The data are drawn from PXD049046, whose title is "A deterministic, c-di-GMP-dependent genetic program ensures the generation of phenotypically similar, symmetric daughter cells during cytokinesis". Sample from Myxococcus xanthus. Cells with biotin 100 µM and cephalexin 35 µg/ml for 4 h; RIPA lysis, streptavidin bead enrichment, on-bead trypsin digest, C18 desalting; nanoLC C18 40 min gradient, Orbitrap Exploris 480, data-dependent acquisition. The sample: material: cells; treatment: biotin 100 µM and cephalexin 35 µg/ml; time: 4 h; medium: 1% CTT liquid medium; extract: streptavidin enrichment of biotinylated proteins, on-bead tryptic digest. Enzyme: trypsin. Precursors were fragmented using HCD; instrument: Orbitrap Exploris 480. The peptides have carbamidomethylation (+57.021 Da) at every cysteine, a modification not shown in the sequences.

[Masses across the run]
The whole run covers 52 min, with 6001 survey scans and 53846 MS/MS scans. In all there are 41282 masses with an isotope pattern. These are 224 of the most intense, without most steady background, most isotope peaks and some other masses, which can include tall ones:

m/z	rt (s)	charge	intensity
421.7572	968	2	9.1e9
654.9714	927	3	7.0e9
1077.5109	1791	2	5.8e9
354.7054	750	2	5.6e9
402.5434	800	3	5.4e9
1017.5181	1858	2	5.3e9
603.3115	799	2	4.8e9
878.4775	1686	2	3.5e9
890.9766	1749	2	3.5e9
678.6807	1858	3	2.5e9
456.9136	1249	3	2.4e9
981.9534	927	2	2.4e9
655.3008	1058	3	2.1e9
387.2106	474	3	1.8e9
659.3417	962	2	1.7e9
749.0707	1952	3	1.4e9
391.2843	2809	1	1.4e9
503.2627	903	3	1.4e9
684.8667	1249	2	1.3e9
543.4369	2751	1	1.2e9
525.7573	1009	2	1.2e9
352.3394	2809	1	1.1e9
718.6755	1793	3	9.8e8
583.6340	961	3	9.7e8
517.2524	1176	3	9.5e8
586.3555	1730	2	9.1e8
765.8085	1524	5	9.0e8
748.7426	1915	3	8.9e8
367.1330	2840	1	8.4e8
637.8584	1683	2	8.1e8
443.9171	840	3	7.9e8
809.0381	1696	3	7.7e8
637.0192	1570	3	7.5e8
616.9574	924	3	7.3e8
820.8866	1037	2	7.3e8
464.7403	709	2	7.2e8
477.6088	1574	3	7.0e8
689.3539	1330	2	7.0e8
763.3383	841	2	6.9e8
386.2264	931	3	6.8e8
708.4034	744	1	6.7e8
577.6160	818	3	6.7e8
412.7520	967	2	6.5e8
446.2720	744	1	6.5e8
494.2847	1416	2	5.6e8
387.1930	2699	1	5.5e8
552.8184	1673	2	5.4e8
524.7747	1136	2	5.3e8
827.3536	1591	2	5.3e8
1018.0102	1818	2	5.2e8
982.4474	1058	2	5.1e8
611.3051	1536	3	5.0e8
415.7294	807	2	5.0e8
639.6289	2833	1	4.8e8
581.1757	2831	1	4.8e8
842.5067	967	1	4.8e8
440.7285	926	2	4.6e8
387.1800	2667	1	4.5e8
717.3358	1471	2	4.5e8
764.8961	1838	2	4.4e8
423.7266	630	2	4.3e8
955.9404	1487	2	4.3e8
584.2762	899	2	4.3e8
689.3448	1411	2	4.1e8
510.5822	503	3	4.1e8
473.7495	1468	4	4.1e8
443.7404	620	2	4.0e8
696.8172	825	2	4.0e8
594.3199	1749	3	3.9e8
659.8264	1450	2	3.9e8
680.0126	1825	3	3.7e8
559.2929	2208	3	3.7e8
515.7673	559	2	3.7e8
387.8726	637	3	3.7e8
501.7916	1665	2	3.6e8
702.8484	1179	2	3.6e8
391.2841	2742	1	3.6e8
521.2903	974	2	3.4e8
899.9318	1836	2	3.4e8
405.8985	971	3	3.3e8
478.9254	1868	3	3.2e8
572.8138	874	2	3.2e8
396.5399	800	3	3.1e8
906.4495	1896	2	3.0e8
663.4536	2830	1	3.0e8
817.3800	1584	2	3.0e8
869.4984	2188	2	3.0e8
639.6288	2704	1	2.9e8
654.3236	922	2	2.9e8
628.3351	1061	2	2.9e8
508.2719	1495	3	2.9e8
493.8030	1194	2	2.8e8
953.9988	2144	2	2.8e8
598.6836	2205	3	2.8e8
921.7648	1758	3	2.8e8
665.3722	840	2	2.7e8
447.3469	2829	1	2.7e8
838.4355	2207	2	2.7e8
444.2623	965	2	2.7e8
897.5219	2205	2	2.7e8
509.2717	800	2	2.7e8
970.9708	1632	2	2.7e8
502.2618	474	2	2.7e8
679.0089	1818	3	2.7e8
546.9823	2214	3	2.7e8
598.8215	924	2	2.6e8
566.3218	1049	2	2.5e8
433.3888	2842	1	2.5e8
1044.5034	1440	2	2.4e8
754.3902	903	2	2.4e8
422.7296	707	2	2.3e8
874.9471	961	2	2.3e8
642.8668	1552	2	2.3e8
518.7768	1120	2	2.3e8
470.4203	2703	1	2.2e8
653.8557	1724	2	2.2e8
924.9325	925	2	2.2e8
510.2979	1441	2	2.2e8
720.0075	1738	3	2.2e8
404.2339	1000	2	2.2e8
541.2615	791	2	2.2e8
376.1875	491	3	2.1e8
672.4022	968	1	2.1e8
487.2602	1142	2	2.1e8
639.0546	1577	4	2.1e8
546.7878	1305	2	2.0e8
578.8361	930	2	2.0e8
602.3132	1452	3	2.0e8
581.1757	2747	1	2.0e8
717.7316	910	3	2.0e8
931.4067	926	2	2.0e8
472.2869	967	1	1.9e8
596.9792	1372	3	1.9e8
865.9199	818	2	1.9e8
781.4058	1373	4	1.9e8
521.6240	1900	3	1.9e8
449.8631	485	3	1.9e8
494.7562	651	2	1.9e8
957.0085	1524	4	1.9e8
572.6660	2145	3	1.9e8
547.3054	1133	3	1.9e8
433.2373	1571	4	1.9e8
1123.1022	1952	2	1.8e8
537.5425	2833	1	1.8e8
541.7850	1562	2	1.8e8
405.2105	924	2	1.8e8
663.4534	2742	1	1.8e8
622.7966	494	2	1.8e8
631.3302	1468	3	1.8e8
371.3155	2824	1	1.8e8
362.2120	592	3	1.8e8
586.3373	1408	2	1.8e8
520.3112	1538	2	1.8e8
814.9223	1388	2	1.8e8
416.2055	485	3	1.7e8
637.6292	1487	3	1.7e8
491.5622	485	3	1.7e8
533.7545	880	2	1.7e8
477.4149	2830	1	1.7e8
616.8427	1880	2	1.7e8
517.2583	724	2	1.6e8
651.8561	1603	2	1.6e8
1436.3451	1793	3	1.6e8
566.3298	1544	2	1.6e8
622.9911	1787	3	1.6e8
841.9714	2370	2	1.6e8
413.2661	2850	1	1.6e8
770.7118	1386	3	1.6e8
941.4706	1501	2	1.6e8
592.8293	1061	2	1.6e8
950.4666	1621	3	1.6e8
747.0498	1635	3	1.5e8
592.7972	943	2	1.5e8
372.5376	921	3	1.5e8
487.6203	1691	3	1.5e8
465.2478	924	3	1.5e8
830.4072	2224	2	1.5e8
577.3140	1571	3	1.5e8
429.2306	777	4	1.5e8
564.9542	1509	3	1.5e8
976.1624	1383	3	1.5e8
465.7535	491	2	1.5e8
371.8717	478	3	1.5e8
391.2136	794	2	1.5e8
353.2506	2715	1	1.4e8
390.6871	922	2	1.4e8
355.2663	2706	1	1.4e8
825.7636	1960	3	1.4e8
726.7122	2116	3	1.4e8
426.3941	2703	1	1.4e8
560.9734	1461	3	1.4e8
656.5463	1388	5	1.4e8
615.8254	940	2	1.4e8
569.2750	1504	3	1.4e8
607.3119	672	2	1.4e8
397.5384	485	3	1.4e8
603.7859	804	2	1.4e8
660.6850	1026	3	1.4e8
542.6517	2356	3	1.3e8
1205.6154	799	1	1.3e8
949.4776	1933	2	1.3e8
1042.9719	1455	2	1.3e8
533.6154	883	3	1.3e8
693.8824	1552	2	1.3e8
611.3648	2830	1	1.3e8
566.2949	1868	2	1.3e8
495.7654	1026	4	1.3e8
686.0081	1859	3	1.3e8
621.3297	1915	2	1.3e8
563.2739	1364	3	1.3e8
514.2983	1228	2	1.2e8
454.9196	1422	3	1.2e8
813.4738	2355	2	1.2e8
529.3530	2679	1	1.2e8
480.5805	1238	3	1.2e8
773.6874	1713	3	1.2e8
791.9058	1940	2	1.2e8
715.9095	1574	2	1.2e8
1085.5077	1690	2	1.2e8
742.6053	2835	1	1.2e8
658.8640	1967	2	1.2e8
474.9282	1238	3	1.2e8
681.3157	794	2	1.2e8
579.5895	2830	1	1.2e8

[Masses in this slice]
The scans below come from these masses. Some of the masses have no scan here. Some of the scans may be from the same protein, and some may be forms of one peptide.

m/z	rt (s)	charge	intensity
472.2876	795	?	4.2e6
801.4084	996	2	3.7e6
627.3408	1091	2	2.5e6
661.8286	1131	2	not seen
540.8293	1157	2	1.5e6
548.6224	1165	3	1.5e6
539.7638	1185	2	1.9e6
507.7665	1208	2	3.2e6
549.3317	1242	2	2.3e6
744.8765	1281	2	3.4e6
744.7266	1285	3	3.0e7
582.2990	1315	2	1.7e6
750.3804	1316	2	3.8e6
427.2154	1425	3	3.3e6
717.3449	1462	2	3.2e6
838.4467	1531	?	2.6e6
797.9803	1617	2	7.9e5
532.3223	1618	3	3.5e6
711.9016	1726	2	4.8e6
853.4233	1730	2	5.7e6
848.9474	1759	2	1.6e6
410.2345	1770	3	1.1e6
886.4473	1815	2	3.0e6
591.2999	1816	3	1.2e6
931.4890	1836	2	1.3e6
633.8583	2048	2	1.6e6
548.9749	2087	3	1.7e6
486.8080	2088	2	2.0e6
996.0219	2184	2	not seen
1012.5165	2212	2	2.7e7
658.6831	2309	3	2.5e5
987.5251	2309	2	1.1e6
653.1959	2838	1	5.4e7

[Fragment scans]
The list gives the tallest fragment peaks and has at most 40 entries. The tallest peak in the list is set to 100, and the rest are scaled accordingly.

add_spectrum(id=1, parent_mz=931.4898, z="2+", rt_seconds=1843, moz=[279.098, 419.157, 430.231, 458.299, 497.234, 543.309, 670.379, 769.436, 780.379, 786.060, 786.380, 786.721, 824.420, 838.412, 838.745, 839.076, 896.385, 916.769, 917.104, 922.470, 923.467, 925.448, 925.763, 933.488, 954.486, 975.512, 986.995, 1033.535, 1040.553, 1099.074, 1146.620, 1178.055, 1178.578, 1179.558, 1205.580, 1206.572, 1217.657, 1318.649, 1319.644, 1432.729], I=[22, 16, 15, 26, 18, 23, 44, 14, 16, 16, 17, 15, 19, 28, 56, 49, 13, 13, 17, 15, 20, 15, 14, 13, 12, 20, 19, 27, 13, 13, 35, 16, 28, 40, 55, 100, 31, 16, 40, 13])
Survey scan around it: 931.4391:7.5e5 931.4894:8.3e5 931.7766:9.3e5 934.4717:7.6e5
Peak assignments:
1033.535,y9
1146.620,y10
1217.657,y11
824.420,y15²⁺
1040.553,b11-H2O
922.470,parent-H2O²⁺
Best hit: LTMEGLALTGAWVDKEK
Confidence: 90%
Protein: FAD-binding FR-type domain-containing protein (MXAN_5336, Q1D1I7)
Probably mixed in: TGVTAILPNQGNIFMER, 2+, precursor 930.99. Ions: b5 430.231, b6 543.309, y10 1205.580, y11 1318.649

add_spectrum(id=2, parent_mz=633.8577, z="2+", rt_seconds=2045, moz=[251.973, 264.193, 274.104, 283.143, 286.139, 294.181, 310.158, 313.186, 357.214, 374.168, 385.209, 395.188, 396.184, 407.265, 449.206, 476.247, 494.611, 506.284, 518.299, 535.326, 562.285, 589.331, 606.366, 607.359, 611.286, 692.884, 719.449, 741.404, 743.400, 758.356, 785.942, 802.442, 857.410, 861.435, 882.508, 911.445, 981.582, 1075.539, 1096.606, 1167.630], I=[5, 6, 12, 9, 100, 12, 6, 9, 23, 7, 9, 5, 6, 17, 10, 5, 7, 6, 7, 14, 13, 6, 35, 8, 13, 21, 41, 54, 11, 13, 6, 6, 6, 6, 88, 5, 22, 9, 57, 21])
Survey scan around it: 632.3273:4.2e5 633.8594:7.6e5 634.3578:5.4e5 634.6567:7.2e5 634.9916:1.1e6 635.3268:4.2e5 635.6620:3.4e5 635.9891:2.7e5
Peak assignments:
294.181,y2
407.265,y3
535.326,y4
606.366,y5
719.449,y6
882.508,y7
981.582,y8
1096.606,y9
1167.630,y10
286.139,b3
385.209,b4
518.299,y4-NH3
589.331,y5-NH3
357.214,a4
313.186,LAQ internal
449.206,ADVY internal
Best hit: VADVYLAQLFK
Confidence: 99%
Protein: FAD-binding FR-type domain-containing protein (MXAN_5336, Q1D1I7)

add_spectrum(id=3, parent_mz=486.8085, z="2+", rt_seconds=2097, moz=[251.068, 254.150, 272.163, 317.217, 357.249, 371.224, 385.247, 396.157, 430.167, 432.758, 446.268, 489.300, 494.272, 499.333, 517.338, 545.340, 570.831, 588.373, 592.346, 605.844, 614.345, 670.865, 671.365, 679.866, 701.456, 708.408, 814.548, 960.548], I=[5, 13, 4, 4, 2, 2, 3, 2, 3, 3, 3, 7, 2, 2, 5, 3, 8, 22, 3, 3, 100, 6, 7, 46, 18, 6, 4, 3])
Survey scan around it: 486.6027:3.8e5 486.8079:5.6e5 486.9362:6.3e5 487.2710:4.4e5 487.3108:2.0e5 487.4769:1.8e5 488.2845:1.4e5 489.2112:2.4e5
Peak assignments:
317.217,y3
517.338,y5
588.373,y6
701.456,y7
814.548,y8
272.163,b3
385.247,b4
499.333,y5-H2O
254.150,b3-H2O
357.249,a4
Best hit: ASLLASLLGK
Confidence: 99%
Protein: PmbA/tldD protein (MXAN_2518, Q1D9D6)

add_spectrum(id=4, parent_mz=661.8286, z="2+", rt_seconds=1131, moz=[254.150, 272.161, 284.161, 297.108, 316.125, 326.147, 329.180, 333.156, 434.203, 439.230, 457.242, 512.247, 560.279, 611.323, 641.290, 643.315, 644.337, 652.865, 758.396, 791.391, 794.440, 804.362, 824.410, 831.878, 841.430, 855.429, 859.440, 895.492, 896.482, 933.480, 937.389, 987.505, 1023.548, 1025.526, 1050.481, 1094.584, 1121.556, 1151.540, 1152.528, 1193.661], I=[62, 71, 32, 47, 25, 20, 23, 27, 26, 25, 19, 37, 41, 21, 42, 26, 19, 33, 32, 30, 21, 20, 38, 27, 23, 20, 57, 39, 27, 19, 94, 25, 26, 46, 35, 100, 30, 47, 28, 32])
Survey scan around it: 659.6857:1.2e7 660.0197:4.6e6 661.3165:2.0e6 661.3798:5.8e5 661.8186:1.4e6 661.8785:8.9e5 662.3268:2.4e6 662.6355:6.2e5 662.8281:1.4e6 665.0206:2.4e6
Peak assignments:
611.323,y5
758.396,y6
859.440,y7
987.505,y8
841.430,y7-H2O
Best hit: ATYQTFLEHGR
Confidence: 90%
Protein: FAD-binding FR-type domain-containing protein (MXAN_5336, Q1D1I7)

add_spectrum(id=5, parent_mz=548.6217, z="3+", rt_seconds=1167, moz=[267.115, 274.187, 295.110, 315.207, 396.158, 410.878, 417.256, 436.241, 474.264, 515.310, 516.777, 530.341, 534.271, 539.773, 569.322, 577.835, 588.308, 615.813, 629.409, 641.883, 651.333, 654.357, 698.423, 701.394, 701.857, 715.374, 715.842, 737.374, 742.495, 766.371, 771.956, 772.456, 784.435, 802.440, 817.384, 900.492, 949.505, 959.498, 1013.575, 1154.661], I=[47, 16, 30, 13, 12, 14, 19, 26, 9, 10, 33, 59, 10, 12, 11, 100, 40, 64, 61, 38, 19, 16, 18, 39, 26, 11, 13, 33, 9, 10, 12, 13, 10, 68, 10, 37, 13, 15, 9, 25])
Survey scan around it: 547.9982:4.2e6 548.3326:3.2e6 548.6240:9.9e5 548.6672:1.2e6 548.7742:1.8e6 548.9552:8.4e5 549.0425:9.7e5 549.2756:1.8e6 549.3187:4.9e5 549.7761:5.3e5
Peak assignments:
436.241,y8²⁺
615.813,y11²⁺
651.333,y12²⁺
701.857,y13²⁺
737.374,y14²⁺
Best hit: GLATAPFDGEGVPTRR
Confidence: 90%
Protein: PmbA/tldD protein (MXAN_2518, Q1D9D6)
Probably mixed in: M[Oxidation]FTINAEVR, 2+, precursor 548.78. Ions: y2 274.187, b2 295.110, b3 396.158, y4 474.264, y5 588.308, y6 701.394, y7 802.440, y8 949.505

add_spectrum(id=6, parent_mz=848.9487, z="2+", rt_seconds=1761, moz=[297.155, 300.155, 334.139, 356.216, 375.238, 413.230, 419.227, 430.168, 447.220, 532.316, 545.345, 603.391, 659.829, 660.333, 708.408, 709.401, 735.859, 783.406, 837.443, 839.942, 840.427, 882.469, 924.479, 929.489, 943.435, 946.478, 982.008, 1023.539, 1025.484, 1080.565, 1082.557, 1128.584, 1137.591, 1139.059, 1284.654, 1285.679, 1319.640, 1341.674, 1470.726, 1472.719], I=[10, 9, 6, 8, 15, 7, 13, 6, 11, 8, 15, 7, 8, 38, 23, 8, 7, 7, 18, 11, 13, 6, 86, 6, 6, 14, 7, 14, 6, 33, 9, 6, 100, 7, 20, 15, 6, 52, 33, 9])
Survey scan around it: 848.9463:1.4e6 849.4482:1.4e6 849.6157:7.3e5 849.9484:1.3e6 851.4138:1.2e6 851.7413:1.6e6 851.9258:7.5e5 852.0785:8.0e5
Peak assignments:
375.238,y3
545.345,y5
708.408,y6
837.443,y7
924.479,y8
1023.539,y9
1080.565,y10
1137.591,y11
1284.654,y12
1341.674,y13
1470.726,y14
735.859,y14²⁺
356.216,b3
783.406,y15-H2O²⁺
839.942,parent-H2O²⁺
840.427,parent-NH3²⁺
300.155,LEG internal
334.139,EGF internal
447.220,LEGF internal
Best hit: ILEGFGGVSEYGITVR
Confidence: 99%
Protein: FAD-binding FR-type domain-containing protein (MXAN_5336, Q1D1I7)

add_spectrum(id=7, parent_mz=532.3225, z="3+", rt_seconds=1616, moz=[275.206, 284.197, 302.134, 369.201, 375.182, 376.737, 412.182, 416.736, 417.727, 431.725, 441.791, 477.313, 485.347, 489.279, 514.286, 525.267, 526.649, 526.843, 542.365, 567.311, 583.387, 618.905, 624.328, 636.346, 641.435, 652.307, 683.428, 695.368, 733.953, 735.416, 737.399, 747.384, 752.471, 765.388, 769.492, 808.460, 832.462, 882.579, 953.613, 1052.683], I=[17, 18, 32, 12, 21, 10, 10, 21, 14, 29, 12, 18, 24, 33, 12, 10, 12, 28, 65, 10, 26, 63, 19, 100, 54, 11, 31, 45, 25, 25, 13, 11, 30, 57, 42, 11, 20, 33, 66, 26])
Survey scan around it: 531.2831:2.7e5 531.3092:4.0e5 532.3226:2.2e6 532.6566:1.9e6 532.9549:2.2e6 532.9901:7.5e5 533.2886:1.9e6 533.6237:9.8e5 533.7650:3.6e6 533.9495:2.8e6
Peak assignments:
275.206,y2
485.347,y4
542.365,y5
641.435,y6
769.492,y7
882.579,y8
441.791,y8²⁺
953.613,y9
477.313,y9²⁺
1052.683,y10
526.843,y10²⁺
583.387,y11²⁺
618.905,y12²⁺
683.428,y13²⁺
733.953,y14²⁺
752.471,y7-NH3
376.737,y7-NH3²⁺
412.182,b5-H2O
525.267,b6-H2O
624.328,b7-H2O
695.368,b8-H2O
808.460,b9-H2O
526.649,parent-NH3³⁺
284.197,ALV internal
302.134,ATE internal
Best hit: GATEALVALQVGPLKK
Confidence: 99%
Protein: DUF2169 domain-containing protein (MXAN_7132, Q1CWH8)
Probably mixed in: GGTEHLGLPVFNTVR, 3+, precursor 532.95. Ions: y4 489.279, y5 636.346, b7 652.307, y6 735.416, b8 765.388, y7 832.462

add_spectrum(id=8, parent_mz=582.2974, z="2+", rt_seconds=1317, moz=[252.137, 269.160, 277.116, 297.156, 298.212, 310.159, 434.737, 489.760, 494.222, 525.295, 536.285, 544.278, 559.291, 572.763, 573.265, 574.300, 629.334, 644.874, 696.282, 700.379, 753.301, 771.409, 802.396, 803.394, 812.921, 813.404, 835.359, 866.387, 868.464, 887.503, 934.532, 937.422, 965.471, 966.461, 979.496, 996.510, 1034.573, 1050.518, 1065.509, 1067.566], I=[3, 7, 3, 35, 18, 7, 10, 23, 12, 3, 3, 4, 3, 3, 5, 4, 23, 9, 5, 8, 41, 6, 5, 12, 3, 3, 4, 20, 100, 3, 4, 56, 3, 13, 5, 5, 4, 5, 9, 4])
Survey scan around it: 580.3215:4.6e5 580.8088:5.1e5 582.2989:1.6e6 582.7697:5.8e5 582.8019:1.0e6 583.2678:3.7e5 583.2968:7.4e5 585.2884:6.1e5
Peak assignments:
494.222,y4
696.282,y6
753.301,y7
866.387,y8
937.422,y9
1050.518,y10
298.212,b3
Best hit: IIAIGSDGMMR
Confidence: 99%
Protein: FAD-binding FR-type domain-containing protein (MXAN_5336, Q1D1I7)

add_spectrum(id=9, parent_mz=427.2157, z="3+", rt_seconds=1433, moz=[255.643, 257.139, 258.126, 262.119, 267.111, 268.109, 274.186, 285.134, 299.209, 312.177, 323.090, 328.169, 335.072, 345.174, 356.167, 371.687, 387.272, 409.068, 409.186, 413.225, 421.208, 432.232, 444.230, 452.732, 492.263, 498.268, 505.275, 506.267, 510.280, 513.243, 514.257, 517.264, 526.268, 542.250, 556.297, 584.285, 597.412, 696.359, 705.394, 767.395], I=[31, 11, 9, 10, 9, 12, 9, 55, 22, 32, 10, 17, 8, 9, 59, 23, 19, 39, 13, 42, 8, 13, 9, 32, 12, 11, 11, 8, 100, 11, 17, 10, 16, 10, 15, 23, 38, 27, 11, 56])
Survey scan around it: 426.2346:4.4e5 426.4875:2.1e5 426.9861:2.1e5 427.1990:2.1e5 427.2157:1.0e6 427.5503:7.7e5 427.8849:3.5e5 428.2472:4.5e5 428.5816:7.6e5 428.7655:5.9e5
Peak assignments:
312.177,y2
413.225,y3
510.280,y4
255.643,y4²⁺
696.359,y5
767.395,y6
452.732,y7²⁺
526.268,y8²⁺
513.243,b4
584.285,b5
492.263,y4-H2O
517.264,y8-H2O²⁺
421.208,parent-H2O³⁺
257.139,FH-CO internal
258.126,AW internal
285.134,FH internal
542.250,FHAW internal
Best hit: DIFHAWPTHR
Confidence: 50%
Lower-ranked matches: DLFHAWPTHR - 50%
The I/L forms fit the peaks equally well.
Protein: FAD-binding FR-type domain-containing protein (MXAN_5336, Q1D1I7)

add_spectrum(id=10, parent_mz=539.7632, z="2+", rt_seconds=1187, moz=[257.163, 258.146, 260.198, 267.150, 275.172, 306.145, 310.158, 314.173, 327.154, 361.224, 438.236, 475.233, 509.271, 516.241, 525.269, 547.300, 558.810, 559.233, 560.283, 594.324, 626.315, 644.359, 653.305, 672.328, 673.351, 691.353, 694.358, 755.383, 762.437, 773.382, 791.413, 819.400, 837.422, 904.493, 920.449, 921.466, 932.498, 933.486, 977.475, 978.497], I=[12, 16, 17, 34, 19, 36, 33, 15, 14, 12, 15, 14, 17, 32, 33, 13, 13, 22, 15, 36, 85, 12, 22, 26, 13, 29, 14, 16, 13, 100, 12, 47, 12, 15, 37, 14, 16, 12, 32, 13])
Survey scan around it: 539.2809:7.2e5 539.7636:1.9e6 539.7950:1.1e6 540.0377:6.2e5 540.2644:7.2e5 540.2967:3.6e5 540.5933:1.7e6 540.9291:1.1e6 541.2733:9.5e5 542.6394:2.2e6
Peak assignments:
275.172,y2
438.236,y3
525.269,y4
626.315,y5
773.382,y6
920.449,y7
977.475,y8
306.145,b3
257.163,y2-H2O
258.146,y2-NH3
755.383,y6-H2O
Best hit: TGFFTSYQK
Confidence: 99%
Protein: FAD-binding FR-type domain-containing protein (MXAN_5336, Q1D1I7)

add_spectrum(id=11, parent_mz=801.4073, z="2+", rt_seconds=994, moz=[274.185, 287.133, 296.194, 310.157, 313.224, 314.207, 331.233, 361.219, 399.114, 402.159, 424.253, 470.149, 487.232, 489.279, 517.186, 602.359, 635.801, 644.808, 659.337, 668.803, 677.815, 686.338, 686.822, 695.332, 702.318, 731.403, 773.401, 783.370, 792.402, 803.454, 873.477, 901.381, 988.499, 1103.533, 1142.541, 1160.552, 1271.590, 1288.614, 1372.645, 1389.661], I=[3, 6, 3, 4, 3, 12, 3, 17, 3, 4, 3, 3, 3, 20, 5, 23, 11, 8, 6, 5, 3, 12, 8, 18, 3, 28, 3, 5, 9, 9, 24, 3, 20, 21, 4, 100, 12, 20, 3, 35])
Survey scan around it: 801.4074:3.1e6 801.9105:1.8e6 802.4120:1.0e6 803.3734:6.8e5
Peak assignments:
274.185,y2
361.219,y3
489.279,y4
602.359,y5
731.403,y6
873.477,y8
988.499,y9
1103.533,y10
1160.552,y11
1288.614,y12
644.808,y12²⁺
1389.661,y13
695.332,y13²⁺
314.207,b3
1142.541,y11-H2O
1271.590,y12-NH3
635.801,y12-H2O²⁺
1372.645,y13-NH3
686.822,y13-NH3²⁺
296.194,b3-H2O
424.253,b4-H2O
792.402,parent-H2O²⁺
287.133,TQG internal
402.159,TQGD internal
Best hit: LVTQGDDAAELQSVR
Confidence: 50%
Lower-ranked matches: LVTQGDDAAEIQSVR - 50%
The I/L forms fit the peaks equally well.
Protein: FAD-binding FR-type domain-containing protein (MXAN_5336, Q1D1I7)

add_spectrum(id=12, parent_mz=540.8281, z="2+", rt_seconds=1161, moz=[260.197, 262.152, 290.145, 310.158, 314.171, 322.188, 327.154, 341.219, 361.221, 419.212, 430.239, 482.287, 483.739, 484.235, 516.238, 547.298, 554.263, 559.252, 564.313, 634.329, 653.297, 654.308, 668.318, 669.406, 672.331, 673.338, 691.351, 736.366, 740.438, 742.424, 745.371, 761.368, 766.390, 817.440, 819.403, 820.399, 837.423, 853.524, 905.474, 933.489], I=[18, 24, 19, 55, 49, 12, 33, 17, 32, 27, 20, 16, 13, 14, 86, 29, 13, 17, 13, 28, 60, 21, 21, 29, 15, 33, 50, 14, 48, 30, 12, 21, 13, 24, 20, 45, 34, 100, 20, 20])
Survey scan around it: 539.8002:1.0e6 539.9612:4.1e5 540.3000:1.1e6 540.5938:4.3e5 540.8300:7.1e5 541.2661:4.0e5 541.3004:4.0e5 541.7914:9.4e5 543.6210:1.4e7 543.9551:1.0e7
Peak assignments:
669.406,y6
740.438,y7
853.524,y8
341.219,b3
Best hit: VQLAGQVPLR
Confidence: 90%
Protein: Uncharacterized protein (HNV28_16165, A0A4Y6CLB1)

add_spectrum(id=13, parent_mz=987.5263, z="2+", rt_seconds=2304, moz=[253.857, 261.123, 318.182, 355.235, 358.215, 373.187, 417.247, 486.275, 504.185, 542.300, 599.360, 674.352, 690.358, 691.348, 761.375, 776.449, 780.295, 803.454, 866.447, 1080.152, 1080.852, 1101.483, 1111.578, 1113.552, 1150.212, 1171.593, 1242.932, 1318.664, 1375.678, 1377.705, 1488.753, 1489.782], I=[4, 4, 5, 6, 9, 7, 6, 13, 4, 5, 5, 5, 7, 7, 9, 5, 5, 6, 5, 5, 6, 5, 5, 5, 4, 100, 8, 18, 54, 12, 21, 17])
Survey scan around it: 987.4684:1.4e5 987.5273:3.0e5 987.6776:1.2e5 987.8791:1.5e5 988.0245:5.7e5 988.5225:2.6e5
Peak assignments:
417.247,y3
761.375,y7
1171.593,y11
1318.664,y12
1375.678,y13
1488.753,y14
358.215,b3
486.275,b4
599.360,b5
803.454,b7
318.182,LGF internal
355.235,LQL internal
373.187,MLQ internal
Best hit: LMLQLGFPEALATGDLER
Confidence: 90%
Protein: FAD-binding FR-type domain-containing protein (MXAN_5336, Q1D1I7)

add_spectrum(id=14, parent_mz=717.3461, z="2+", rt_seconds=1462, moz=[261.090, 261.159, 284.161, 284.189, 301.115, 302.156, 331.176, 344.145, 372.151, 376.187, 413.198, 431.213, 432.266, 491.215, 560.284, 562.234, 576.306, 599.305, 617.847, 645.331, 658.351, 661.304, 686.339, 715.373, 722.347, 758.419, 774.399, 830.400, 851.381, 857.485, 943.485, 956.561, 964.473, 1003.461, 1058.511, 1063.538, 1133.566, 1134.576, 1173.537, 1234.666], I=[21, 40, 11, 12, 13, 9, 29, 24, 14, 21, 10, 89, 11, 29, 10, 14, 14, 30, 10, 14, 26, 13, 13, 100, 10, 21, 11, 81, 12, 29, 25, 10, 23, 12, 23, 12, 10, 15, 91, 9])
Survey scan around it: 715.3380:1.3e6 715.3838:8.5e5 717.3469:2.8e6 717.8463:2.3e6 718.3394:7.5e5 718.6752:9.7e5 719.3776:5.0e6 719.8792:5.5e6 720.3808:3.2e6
Peak assignments:
658.351,y6
715.373,y7
830.400,y8
943.485,y9
1058.511,y10
1173.537,y11
261.159,b2
376.187,b3
491.215,b4
344.145,LDD internal
Best hit: FLDDLDGPESIGR
Confidence: 99%
Protein: PmbA/tldD protein (MXAN_2518, Q1D9D6)

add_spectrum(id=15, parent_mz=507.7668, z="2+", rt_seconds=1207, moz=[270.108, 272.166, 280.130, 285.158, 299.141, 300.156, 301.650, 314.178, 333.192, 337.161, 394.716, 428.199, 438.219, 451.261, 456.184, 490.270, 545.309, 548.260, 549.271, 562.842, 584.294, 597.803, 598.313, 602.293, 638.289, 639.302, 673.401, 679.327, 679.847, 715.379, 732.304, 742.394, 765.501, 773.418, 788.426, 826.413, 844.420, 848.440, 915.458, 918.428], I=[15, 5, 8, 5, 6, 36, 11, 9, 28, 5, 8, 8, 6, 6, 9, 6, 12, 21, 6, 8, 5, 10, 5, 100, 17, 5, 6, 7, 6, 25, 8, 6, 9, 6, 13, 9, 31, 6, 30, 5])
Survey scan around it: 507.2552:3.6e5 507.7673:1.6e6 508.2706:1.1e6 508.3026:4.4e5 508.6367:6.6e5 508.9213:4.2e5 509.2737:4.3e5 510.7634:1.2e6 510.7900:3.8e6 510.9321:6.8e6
Peak assignments:
333.192,y2
602.293,y5
301.650,y5²⁺
715.379,y6
844.420,y7
915.458,y8
300.156,b3
826.413,y7-H2O
270.108,PGD internal
Best hit: VAELPGDWK
Confidence: 99%
Protein: PmbA/tldD protein (MXAN_2518, Q1D9D6)

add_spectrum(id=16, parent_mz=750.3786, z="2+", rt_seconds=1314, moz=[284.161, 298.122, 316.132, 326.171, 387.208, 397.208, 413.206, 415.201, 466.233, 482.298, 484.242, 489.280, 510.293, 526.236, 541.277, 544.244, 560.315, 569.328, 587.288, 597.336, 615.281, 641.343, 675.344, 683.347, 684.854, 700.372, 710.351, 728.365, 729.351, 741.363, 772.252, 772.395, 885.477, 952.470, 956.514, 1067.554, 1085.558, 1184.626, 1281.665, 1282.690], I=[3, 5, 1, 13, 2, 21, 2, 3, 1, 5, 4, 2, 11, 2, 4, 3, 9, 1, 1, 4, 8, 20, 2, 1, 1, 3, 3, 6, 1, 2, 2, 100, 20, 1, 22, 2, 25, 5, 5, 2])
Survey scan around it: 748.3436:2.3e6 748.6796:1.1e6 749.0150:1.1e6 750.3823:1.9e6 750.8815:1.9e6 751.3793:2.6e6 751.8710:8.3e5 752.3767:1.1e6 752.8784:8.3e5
Peak assignments:
489.280,y5
560.315,y6
675.344,y7
772.395,y8
885.477,y9
956.514,y10
1085.558,y11
1184.626,y12
641.343,y13²⁺
684.854,y14²⁺
316.132,b3
415.201,b4
544.244,b5
615.281,b6
728.365,b7
1067.554,y11-H2O
298.122,b3-H2O
526.236,b5-H2O
710.351,b7-H2O
387.208,a4
587.288,a6
700.372,a7
284.161,SPV internal
326.171,PVE internal
397.208,PVEA internal
413.206,SPVE internal
510.293,PVEAL internal
Best hit: MSPVEALPDASGAVR
Confidence: 99%
Protein: FAD-binding FR-type domain-containing protein (MXAN_5336, Q1D1I7)

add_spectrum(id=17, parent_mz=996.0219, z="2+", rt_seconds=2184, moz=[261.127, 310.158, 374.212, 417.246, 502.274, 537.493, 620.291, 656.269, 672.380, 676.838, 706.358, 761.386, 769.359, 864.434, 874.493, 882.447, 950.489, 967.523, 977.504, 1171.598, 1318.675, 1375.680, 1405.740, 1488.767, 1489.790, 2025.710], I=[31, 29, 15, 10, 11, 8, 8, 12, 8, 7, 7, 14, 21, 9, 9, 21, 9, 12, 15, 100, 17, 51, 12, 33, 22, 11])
Peak assignments:
417.246,y3
761.386,y7
1171.598,y11
1318.675,y12
1375.680,y13
1488.767,y14
261.127,b2
374.212,b3
502.274,b4
672.380,b6
Best hit: LM[Oxidation]LQLGFPEALATGDLER isolated at M+1
Confidence: 90%
Protein: FAD-binding FR-type domain-containing protein (MXAN_5336, Q1D1I7)

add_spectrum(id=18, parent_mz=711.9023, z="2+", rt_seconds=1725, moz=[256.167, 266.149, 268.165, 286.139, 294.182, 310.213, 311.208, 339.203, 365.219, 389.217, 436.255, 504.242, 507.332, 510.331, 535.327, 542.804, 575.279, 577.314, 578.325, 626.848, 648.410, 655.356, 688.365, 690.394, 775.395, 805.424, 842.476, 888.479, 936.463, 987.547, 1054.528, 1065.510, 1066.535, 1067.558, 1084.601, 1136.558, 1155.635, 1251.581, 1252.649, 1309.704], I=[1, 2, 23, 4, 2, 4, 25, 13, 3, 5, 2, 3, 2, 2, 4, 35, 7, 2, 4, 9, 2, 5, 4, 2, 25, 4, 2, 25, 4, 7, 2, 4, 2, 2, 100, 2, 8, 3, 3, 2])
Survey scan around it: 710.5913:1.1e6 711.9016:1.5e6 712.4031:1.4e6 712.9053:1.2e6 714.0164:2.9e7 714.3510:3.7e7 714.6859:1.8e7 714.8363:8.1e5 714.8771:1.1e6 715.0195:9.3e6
Peak assignments:
389.217,y3
504.242,y4
575.279,y5
688.365,y6
775.395,y7
888.479,y8
987.547,y9
1084.601,y10
542.804,y10²⁺
1155.635,y11
578.325,y11²⁺
626.848,y12²⁺
1309.704,y13
655.356,y13²⁺
268.165,b3
339.203,b4
436.255,b5
535.327,b6
648.410,b7
311.208,a4
507.332,a6
266.149,PAP internal
310.213,PVI internal
365.219,PAPV internal
510.331,PVISL internal
Best hit: LGPAPVISLADVDR
Confidence: 99%
Protein: FAD-binding FR-type domain-containing protein (MXAN_5336, Q1D1I7)
Probably mixed in: VADAEMDLSAIMR, 2+, precursor 711.34. Ions: b3 286.139, y5 577.314, y6 690.394, y7 805.424, y8 936.463, y9 1065.510

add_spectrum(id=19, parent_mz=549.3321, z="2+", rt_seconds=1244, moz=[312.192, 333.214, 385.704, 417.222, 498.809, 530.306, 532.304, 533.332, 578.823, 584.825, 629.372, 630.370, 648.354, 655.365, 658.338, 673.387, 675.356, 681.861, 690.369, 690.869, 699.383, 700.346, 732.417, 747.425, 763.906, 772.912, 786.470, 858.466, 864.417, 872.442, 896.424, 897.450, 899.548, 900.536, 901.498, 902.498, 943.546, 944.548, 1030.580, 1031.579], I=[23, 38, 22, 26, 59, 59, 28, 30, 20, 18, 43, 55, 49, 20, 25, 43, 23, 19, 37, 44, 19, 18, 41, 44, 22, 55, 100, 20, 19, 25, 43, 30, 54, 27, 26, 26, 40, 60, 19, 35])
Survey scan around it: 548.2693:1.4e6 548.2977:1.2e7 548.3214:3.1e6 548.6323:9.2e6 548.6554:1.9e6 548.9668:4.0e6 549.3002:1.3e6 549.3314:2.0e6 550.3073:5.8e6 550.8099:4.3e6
Peak assignments:
673.387,y6
786.470,y7
899.548,y8
498.809,y9²⁺
312.192,b3
655.365,y6-H2O
Best hit: TPIIEQGVLK
Confidence: 90%
Protein: PmbA/tldD protein (MXAN_2518, Q1D9D6)

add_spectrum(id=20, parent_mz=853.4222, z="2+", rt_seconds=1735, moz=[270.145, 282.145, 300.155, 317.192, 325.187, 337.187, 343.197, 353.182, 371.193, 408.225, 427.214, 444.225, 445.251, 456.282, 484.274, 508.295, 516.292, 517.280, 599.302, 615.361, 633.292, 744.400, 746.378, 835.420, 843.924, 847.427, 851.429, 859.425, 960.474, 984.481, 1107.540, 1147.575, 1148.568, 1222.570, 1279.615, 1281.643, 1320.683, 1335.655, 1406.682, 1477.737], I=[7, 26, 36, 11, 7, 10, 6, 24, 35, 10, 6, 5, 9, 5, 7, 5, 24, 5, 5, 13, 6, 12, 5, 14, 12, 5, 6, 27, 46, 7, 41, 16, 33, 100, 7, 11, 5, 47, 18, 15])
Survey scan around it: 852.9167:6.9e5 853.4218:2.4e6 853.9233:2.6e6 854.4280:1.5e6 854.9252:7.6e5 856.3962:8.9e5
Peak assignments:
317.192,y3
445.251,y4
516.292,y5
615.361,y6
744.400,y7
859.425,y8
960.474,y9
1107.540,y10
1222.570,y11
1335.655,y12
1406.682,y13
1477.737,y14
300.155,b3
371.193,b4
484.274,b5
599.302,b6
746.378,b7
847.427,b8
282.145,b3-H2O
353.182,b4-H2O
343.197,a4
456.282,a5
Best hit: EVAALDFTDEVAQAAR
Confidence: 99%
Protein: FAD-binding FR-type domain-containing protein (MXAN_5336, Q1D1I7)

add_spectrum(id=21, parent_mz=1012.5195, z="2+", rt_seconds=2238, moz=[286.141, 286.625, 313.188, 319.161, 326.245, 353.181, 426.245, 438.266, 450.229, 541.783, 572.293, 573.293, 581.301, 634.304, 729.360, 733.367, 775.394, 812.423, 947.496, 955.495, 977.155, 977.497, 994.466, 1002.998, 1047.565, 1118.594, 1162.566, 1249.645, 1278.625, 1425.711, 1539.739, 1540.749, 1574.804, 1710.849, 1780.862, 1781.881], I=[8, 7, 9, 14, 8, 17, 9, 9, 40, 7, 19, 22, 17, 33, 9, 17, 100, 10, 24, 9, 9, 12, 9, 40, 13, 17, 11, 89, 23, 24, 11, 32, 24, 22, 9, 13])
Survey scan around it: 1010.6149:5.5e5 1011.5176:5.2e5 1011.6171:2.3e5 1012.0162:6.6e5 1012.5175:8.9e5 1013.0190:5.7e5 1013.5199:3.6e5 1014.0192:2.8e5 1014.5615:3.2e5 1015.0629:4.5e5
Peak assignments: none
Best hit: unassigned

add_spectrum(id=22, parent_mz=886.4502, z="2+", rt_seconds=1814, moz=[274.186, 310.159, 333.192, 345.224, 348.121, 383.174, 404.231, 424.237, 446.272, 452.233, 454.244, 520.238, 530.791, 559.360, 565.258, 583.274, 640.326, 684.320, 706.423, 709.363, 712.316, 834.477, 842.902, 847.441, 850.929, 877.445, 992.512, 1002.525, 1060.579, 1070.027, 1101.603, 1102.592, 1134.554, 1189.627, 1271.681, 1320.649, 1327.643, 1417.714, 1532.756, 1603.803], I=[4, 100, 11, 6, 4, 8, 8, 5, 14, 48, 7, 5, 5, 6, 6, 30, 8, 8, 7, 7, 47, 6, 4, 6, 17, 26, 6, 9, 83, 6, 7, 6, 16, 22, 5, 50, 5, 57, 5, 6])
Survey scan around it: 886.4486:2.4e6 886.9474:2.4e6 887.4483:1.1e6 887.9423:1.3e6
Peak assignments:
274.186,y2
345.224,y3
446.272,y4
559.360,y5
706.423,y6
834.477,y7
1060.579,y9
530.791,y9²⁺
1189.627,y10
1320.649,y11
1417.714,y12
709.363,y12²⁺
452.233,b2
583.274,b3
712.316,b4
565.258,b3-H2O
424.237,a2
684.320,a4
877.445,parent-H2O²⁺
Best hit: K[Biotin]PMEPEQFITAVR
Confidence: 90%
Protein: DigR (digR, Q1A7N5)

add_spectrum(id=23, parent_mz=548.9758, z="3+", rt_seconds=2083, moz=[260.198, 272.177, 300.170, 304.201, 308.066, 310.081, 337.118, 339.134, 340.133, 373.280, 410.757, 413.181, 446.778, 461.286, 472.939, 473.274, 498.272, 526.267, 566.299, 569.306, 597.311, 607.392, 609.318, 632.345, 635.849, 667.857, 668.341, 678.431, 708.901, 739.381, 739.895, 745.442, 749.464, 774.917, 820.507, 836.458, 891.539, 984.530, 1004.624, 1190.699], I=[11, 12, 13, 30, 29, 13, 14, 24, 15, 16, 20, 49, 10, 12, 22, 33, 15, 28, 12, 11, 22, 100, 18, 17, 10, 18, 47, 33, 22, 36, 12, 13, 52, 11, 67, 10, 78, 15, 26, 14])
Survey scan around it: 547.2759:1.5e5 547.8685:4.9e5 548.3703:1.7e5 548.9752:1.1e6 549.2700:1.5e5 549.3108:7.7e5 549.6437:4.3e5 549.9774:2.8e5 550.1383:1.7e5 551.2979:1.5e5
Peak assignments:
260.198,y2
373.280,y3
607.392,y5
304.201,y5²⁺
678.431,y6
749.464,y7
820.507,y8
410.757,y8²⁺
891.539,y9
1004.624,y10
1190.699,y11
708.901,y13²⁺
472.939,y13³⁺
272.177,WL-CO internal
300.170,WL internal
413.181,PEW internal
461.286,PHLL internal
526.267,PEWL internal
668.341,PEWLAA internal
473.274,y13³⁺ M+1
Best hit: LDPEWLAAAAPHLLK
Confidence: 99%
Protein: ATP-dependent RNA helicase HrpA (BHS09_15430, A0AAE6KSE8)

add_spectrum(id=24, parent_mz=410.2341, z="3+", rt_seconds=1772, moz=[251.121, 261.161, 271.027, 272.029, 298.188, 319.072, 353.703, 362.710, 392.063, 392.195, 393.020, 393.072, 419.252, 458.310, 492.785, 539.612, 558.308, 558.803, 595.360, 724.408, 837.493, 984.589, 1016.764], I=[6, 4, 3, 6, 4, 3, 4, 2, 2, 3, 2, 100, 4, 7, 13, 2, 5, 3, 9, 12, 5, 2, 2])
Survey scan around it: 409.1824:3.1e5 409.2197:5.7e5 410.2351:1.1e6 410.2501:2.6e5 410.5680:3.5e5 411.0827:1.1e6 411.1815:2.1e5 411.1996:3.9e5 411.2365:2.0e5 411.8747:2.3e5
Peak assignments:
458.310,y4
595.360,y5
298.188,y5²⁺
724.408,y6
362.710,y6²⁺
837.493,y7
419.252,y7²⁺
492.785,y8²⁺
558.308,y9²⁺
392.195,b3
353.703,y6-H2O²⁺
Best hit: LMFIEHALVR
Confidence: 50%
Lower-ranked matches: LMFLEHALVR - 50%
The I/L forms fit the peaks equally well.
Protein: ATP-dependent RNA helicase HrpA (BHS09_15430, A0AAE6KSE8)

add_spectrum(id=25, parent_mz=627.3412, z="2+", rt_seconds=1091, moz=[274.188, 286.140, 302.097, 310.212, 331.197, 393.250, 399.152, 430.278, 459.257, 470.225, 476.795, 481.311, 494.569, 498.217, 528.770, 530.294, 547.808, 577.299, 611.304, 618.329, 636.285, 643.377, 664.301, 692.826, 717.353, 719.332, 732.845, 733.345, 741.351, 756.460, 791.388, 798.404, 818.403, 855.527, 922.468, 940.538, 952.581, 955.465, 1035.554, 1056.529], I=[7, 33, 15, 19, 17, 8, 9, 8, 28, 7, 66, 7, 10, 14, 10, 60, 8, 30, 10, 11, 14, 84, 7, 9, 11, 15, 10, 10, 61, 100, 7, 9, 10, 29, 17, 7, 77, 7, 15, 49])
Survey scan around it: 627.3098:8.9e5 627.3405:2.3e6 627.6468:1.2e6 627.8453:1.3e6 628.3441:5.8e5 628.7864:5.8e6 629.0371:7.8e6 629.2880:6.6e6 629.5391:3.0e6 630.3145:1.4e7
Peak assignments:
331.197,y3
459.257,y5
530.294,y6
643.377,y7
756.460,y8
855.527,y9
952.581,y10
476.795,y10²⁺
302.097,b3
399.152,b4
498.217,b5
611.304,b6
470.225,a5
618.329,parent-H2O²⁺
310.212,PVI internal
Best hit: GDEPVIIAGASPK
Confidence: 99%
Protein: DUF2169 domain-containing protein (MXAN_7132, Q1CWH8)

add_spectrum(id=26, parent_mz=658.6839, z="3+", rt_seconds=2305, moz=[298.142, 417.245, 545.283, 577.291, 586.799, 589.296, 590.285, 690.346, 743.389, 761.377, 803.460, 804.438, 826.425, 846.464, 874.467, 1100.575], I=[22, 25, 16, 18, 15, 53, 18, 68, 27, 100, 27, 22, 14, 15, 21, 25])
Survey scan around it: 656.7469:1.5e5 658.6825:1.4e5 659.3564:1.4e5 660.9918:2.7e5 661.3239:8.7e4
The same neutral mass as scan 13, at another charge and at about the same time. The peaks in common include that scan's b7, y3 and y7.
Peak assignments:
417.245,y3
589.296,y5
690.346,y6
761.377,y7
874.467,y8
803.460,b7
1100.575,b10
577.291,y11-H2O²⁺
298.142,PEA internal
Best hit: LMLQLGFPEALATGDLER
Confidence: 90%
Protein: FAD-binding FR-type domain-containing protein (MXAN_5336, Q1D1I7)

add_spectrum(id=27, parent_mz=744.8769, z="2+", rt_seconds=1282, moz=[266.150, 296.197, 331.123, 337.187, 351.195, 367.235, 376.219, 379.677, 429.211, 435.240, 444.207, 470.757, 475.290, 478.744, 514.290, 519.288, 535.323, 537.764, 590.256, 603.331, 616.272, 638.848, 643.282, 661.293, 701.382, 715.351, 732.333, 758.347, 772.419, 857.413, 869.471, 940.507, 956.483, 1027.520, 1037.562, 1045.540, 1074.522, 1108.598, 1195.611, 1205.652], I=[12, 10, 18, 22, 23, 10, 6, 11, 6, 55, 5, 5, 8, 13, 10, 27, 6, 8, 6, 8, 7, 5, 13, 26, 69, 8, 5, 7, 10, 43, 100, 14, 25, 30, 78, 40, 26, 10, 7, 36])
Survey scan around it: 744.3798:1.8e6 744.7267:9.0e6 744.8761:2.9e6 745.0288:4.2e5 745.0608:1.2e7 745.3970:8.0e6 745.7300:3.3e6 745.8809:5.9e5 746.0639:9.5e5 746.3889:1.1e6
Peak assignments:
1045.540,y9
331.123,b3
444.207,b4
1027.520,y9-H2O
Best hit: SDQLPLTDEELTK
Confidence: 60%
Lower-ranked matches: something unlisted - 40%
Protein: Uncharacterized protein (HNV28_16165, A0A4Y6CLB1), if the peptide is right

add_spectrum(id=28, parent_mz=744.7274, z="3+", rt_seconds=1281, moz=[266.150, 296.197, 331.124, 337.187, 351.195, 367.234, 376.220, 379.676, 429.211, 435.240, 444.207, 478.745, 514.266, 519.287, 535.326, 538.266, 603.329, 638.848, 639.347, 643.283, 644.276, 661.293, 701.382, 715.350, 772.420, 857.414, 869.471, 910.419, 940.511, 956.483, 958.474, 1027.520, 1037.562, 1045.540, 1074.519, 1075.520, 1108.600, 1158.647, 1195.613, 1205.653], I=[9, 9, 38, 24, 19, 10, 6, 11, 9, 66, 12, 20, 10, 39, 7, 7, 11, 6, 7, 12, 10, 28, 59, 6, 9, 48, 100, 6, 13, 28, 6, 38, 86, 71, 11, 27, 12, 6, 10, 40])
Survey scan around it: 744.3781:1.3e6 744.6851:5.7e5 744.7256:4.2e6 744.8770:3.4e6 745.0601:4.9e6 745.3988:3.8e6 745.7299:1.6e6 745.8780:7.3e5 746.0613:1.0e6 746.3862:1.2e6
Peak assignments: none
Best hit: unidentified

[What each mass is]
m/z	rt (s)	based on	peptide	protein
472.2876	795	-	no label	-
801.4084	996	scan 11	LVTQGDDAAELQSVR (I or L uncertain)	FAD-binding FR-type domain-containing protein (Q1D1I7)
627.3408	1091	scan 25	GDEPVIIAGASPK	DUF2169 domain-containing protein (Q1CWH8)
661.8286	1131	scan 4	ATYQTFLEHGR	FAD-binding FR-type domain-containing protein (Q1D1I7)
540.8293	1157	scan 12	VQLAGQVPLR	Uncharacterized protein (A0A4Y6CLB1)
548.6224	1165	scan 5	GLATAPFDGEGVPTRR	PmbA/tldD protein (Q1D9D6)
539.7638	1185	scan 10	TGFFTSYQK	FAD-binding FR-type domain-containing protein (Q1D1I7)
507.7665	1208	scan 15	VAELPGDWK	PmbA/tldD protein (Q1D9D6)
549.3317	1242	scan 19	TPIIEQGVLK	PmbA/tldD protein (Q1D9D6)
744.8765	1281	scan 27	SDQLPLTDEELTK (uncertain)	Uncharacterized protein (A0A4Y6CLB1), if the peptide is right
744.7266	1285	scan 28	no label	-
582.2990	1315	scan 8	IIAIGSDGMMR	FAD-binding FR-type domain-containing protein (Q1D1I7)
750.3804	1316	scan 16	MSPVEALPDASGAVR	FAD-binding FR-type domain-containing protein (Q1D1I7)
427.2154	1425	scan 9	DIFHAWPTHR (I or L uncertain)	FAD-binding FR-type domain-containing protein (Q1D1I7)
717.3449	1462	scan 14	FLDDLDGPESIGR	PmbA/tldD protein (Q1D9D6)
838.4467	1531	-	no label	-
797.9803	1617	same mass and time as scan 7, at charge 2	GATEALVALQVGPLKK	DUF2169 domain-containing protein (Q1CWH8)
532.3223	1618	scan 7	GATEALVALQVGPLKK	DUF2169 domain-containing protein (Q1CWH8)
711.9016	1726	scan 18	LGPAPVISLADVDR	FAD-binding FR-type domain-containing protein (Q1D1I7)
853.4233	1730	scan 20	EVAALDFTDEVAQAAR	FAD-binding FR-type domain-containing protein (Q1D1I7)
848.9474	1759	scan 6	ILEGFGGVSEYGITVR	FAD-binding FR-type domain-containing protein (Q1D1I7)
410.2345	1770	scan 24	LMFIEHALVR (I or L uncertain)	ATP-dependent RNA helicase HrpA (A0AAE6KSE8)
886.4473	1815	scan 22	K[Biotin]PMEPEQFITAVR	digR
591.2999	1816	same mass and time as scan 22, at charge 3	K[Biotin]PMEPEQFITAVR	digR
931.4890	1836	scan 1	LTMEGLALTGAWVDKEK	FAD-binding FR-type domain-containing protein (Q1D1I7)
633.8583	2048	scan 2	VADVYLAQLFK	FAD-binding FR-type domain-containing protein (Q1D1I7)
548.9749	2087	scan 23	LDPEWLAAAAPHLLK	ATP-dependent RNA helicase HrpA (A0AAE6KSE8)
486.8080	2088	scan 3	ASLLASLLGK	PmbA/tldD protein (Q1D9D6)
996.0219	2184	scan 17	LM[Oxidation]LQLGFPEALATGDLER isolated at M+1	FAD-binding FR-type domain-containing protein (Q1D1I7)
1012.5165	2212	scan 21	no label	-
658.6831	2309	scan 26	LMLQLGFPEALATGDLER	FAD-binding FR-type domain-containing protein (Q1D1I7)
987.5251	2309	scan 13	LMLQLGFPEALATGDLER	FAD-binding FR-type domain-containing protein (Q1D1I7)
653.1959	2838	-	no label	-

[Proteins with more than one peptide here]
- Scans 1, 2, 4, 6, 8, 9, 10, 11, 13, 16, 17, 18, 20 and 26: 12 peptides of FAD-binding FR-type domain-containing protein (MXAN_5336, Q1D1I7). These scans cover residues 144-161, 217-231, 252-261, 521-536, 685-695, 758-772, 856-864, 904-919, 985-1001, 1132-1156 and 1241-1251 of its 1259 residues.
- Scans 3, 5, 14, 15 and 19: 5 peptides of PmbA/tldD protein (MXAN_2518, Q1D9D6). These scans cover residues 117-125, 200-212, 261-270 and 288-313 of its 448 residues.
- Scans 7 and 25: 2 peptides of DUF2169 domain-containing protein (MXAN_7132, Q1CWH8). These scans cover residues 105-120 and 268-280 of its 356 residues.
- Scans 23 and 24: 2 peptides of ATP-dependent RNA helicase HrpA (BHS09_15430, A0AAE6KSE8). These scans cover residues 625-639 and 685-694 of its 1236 residues.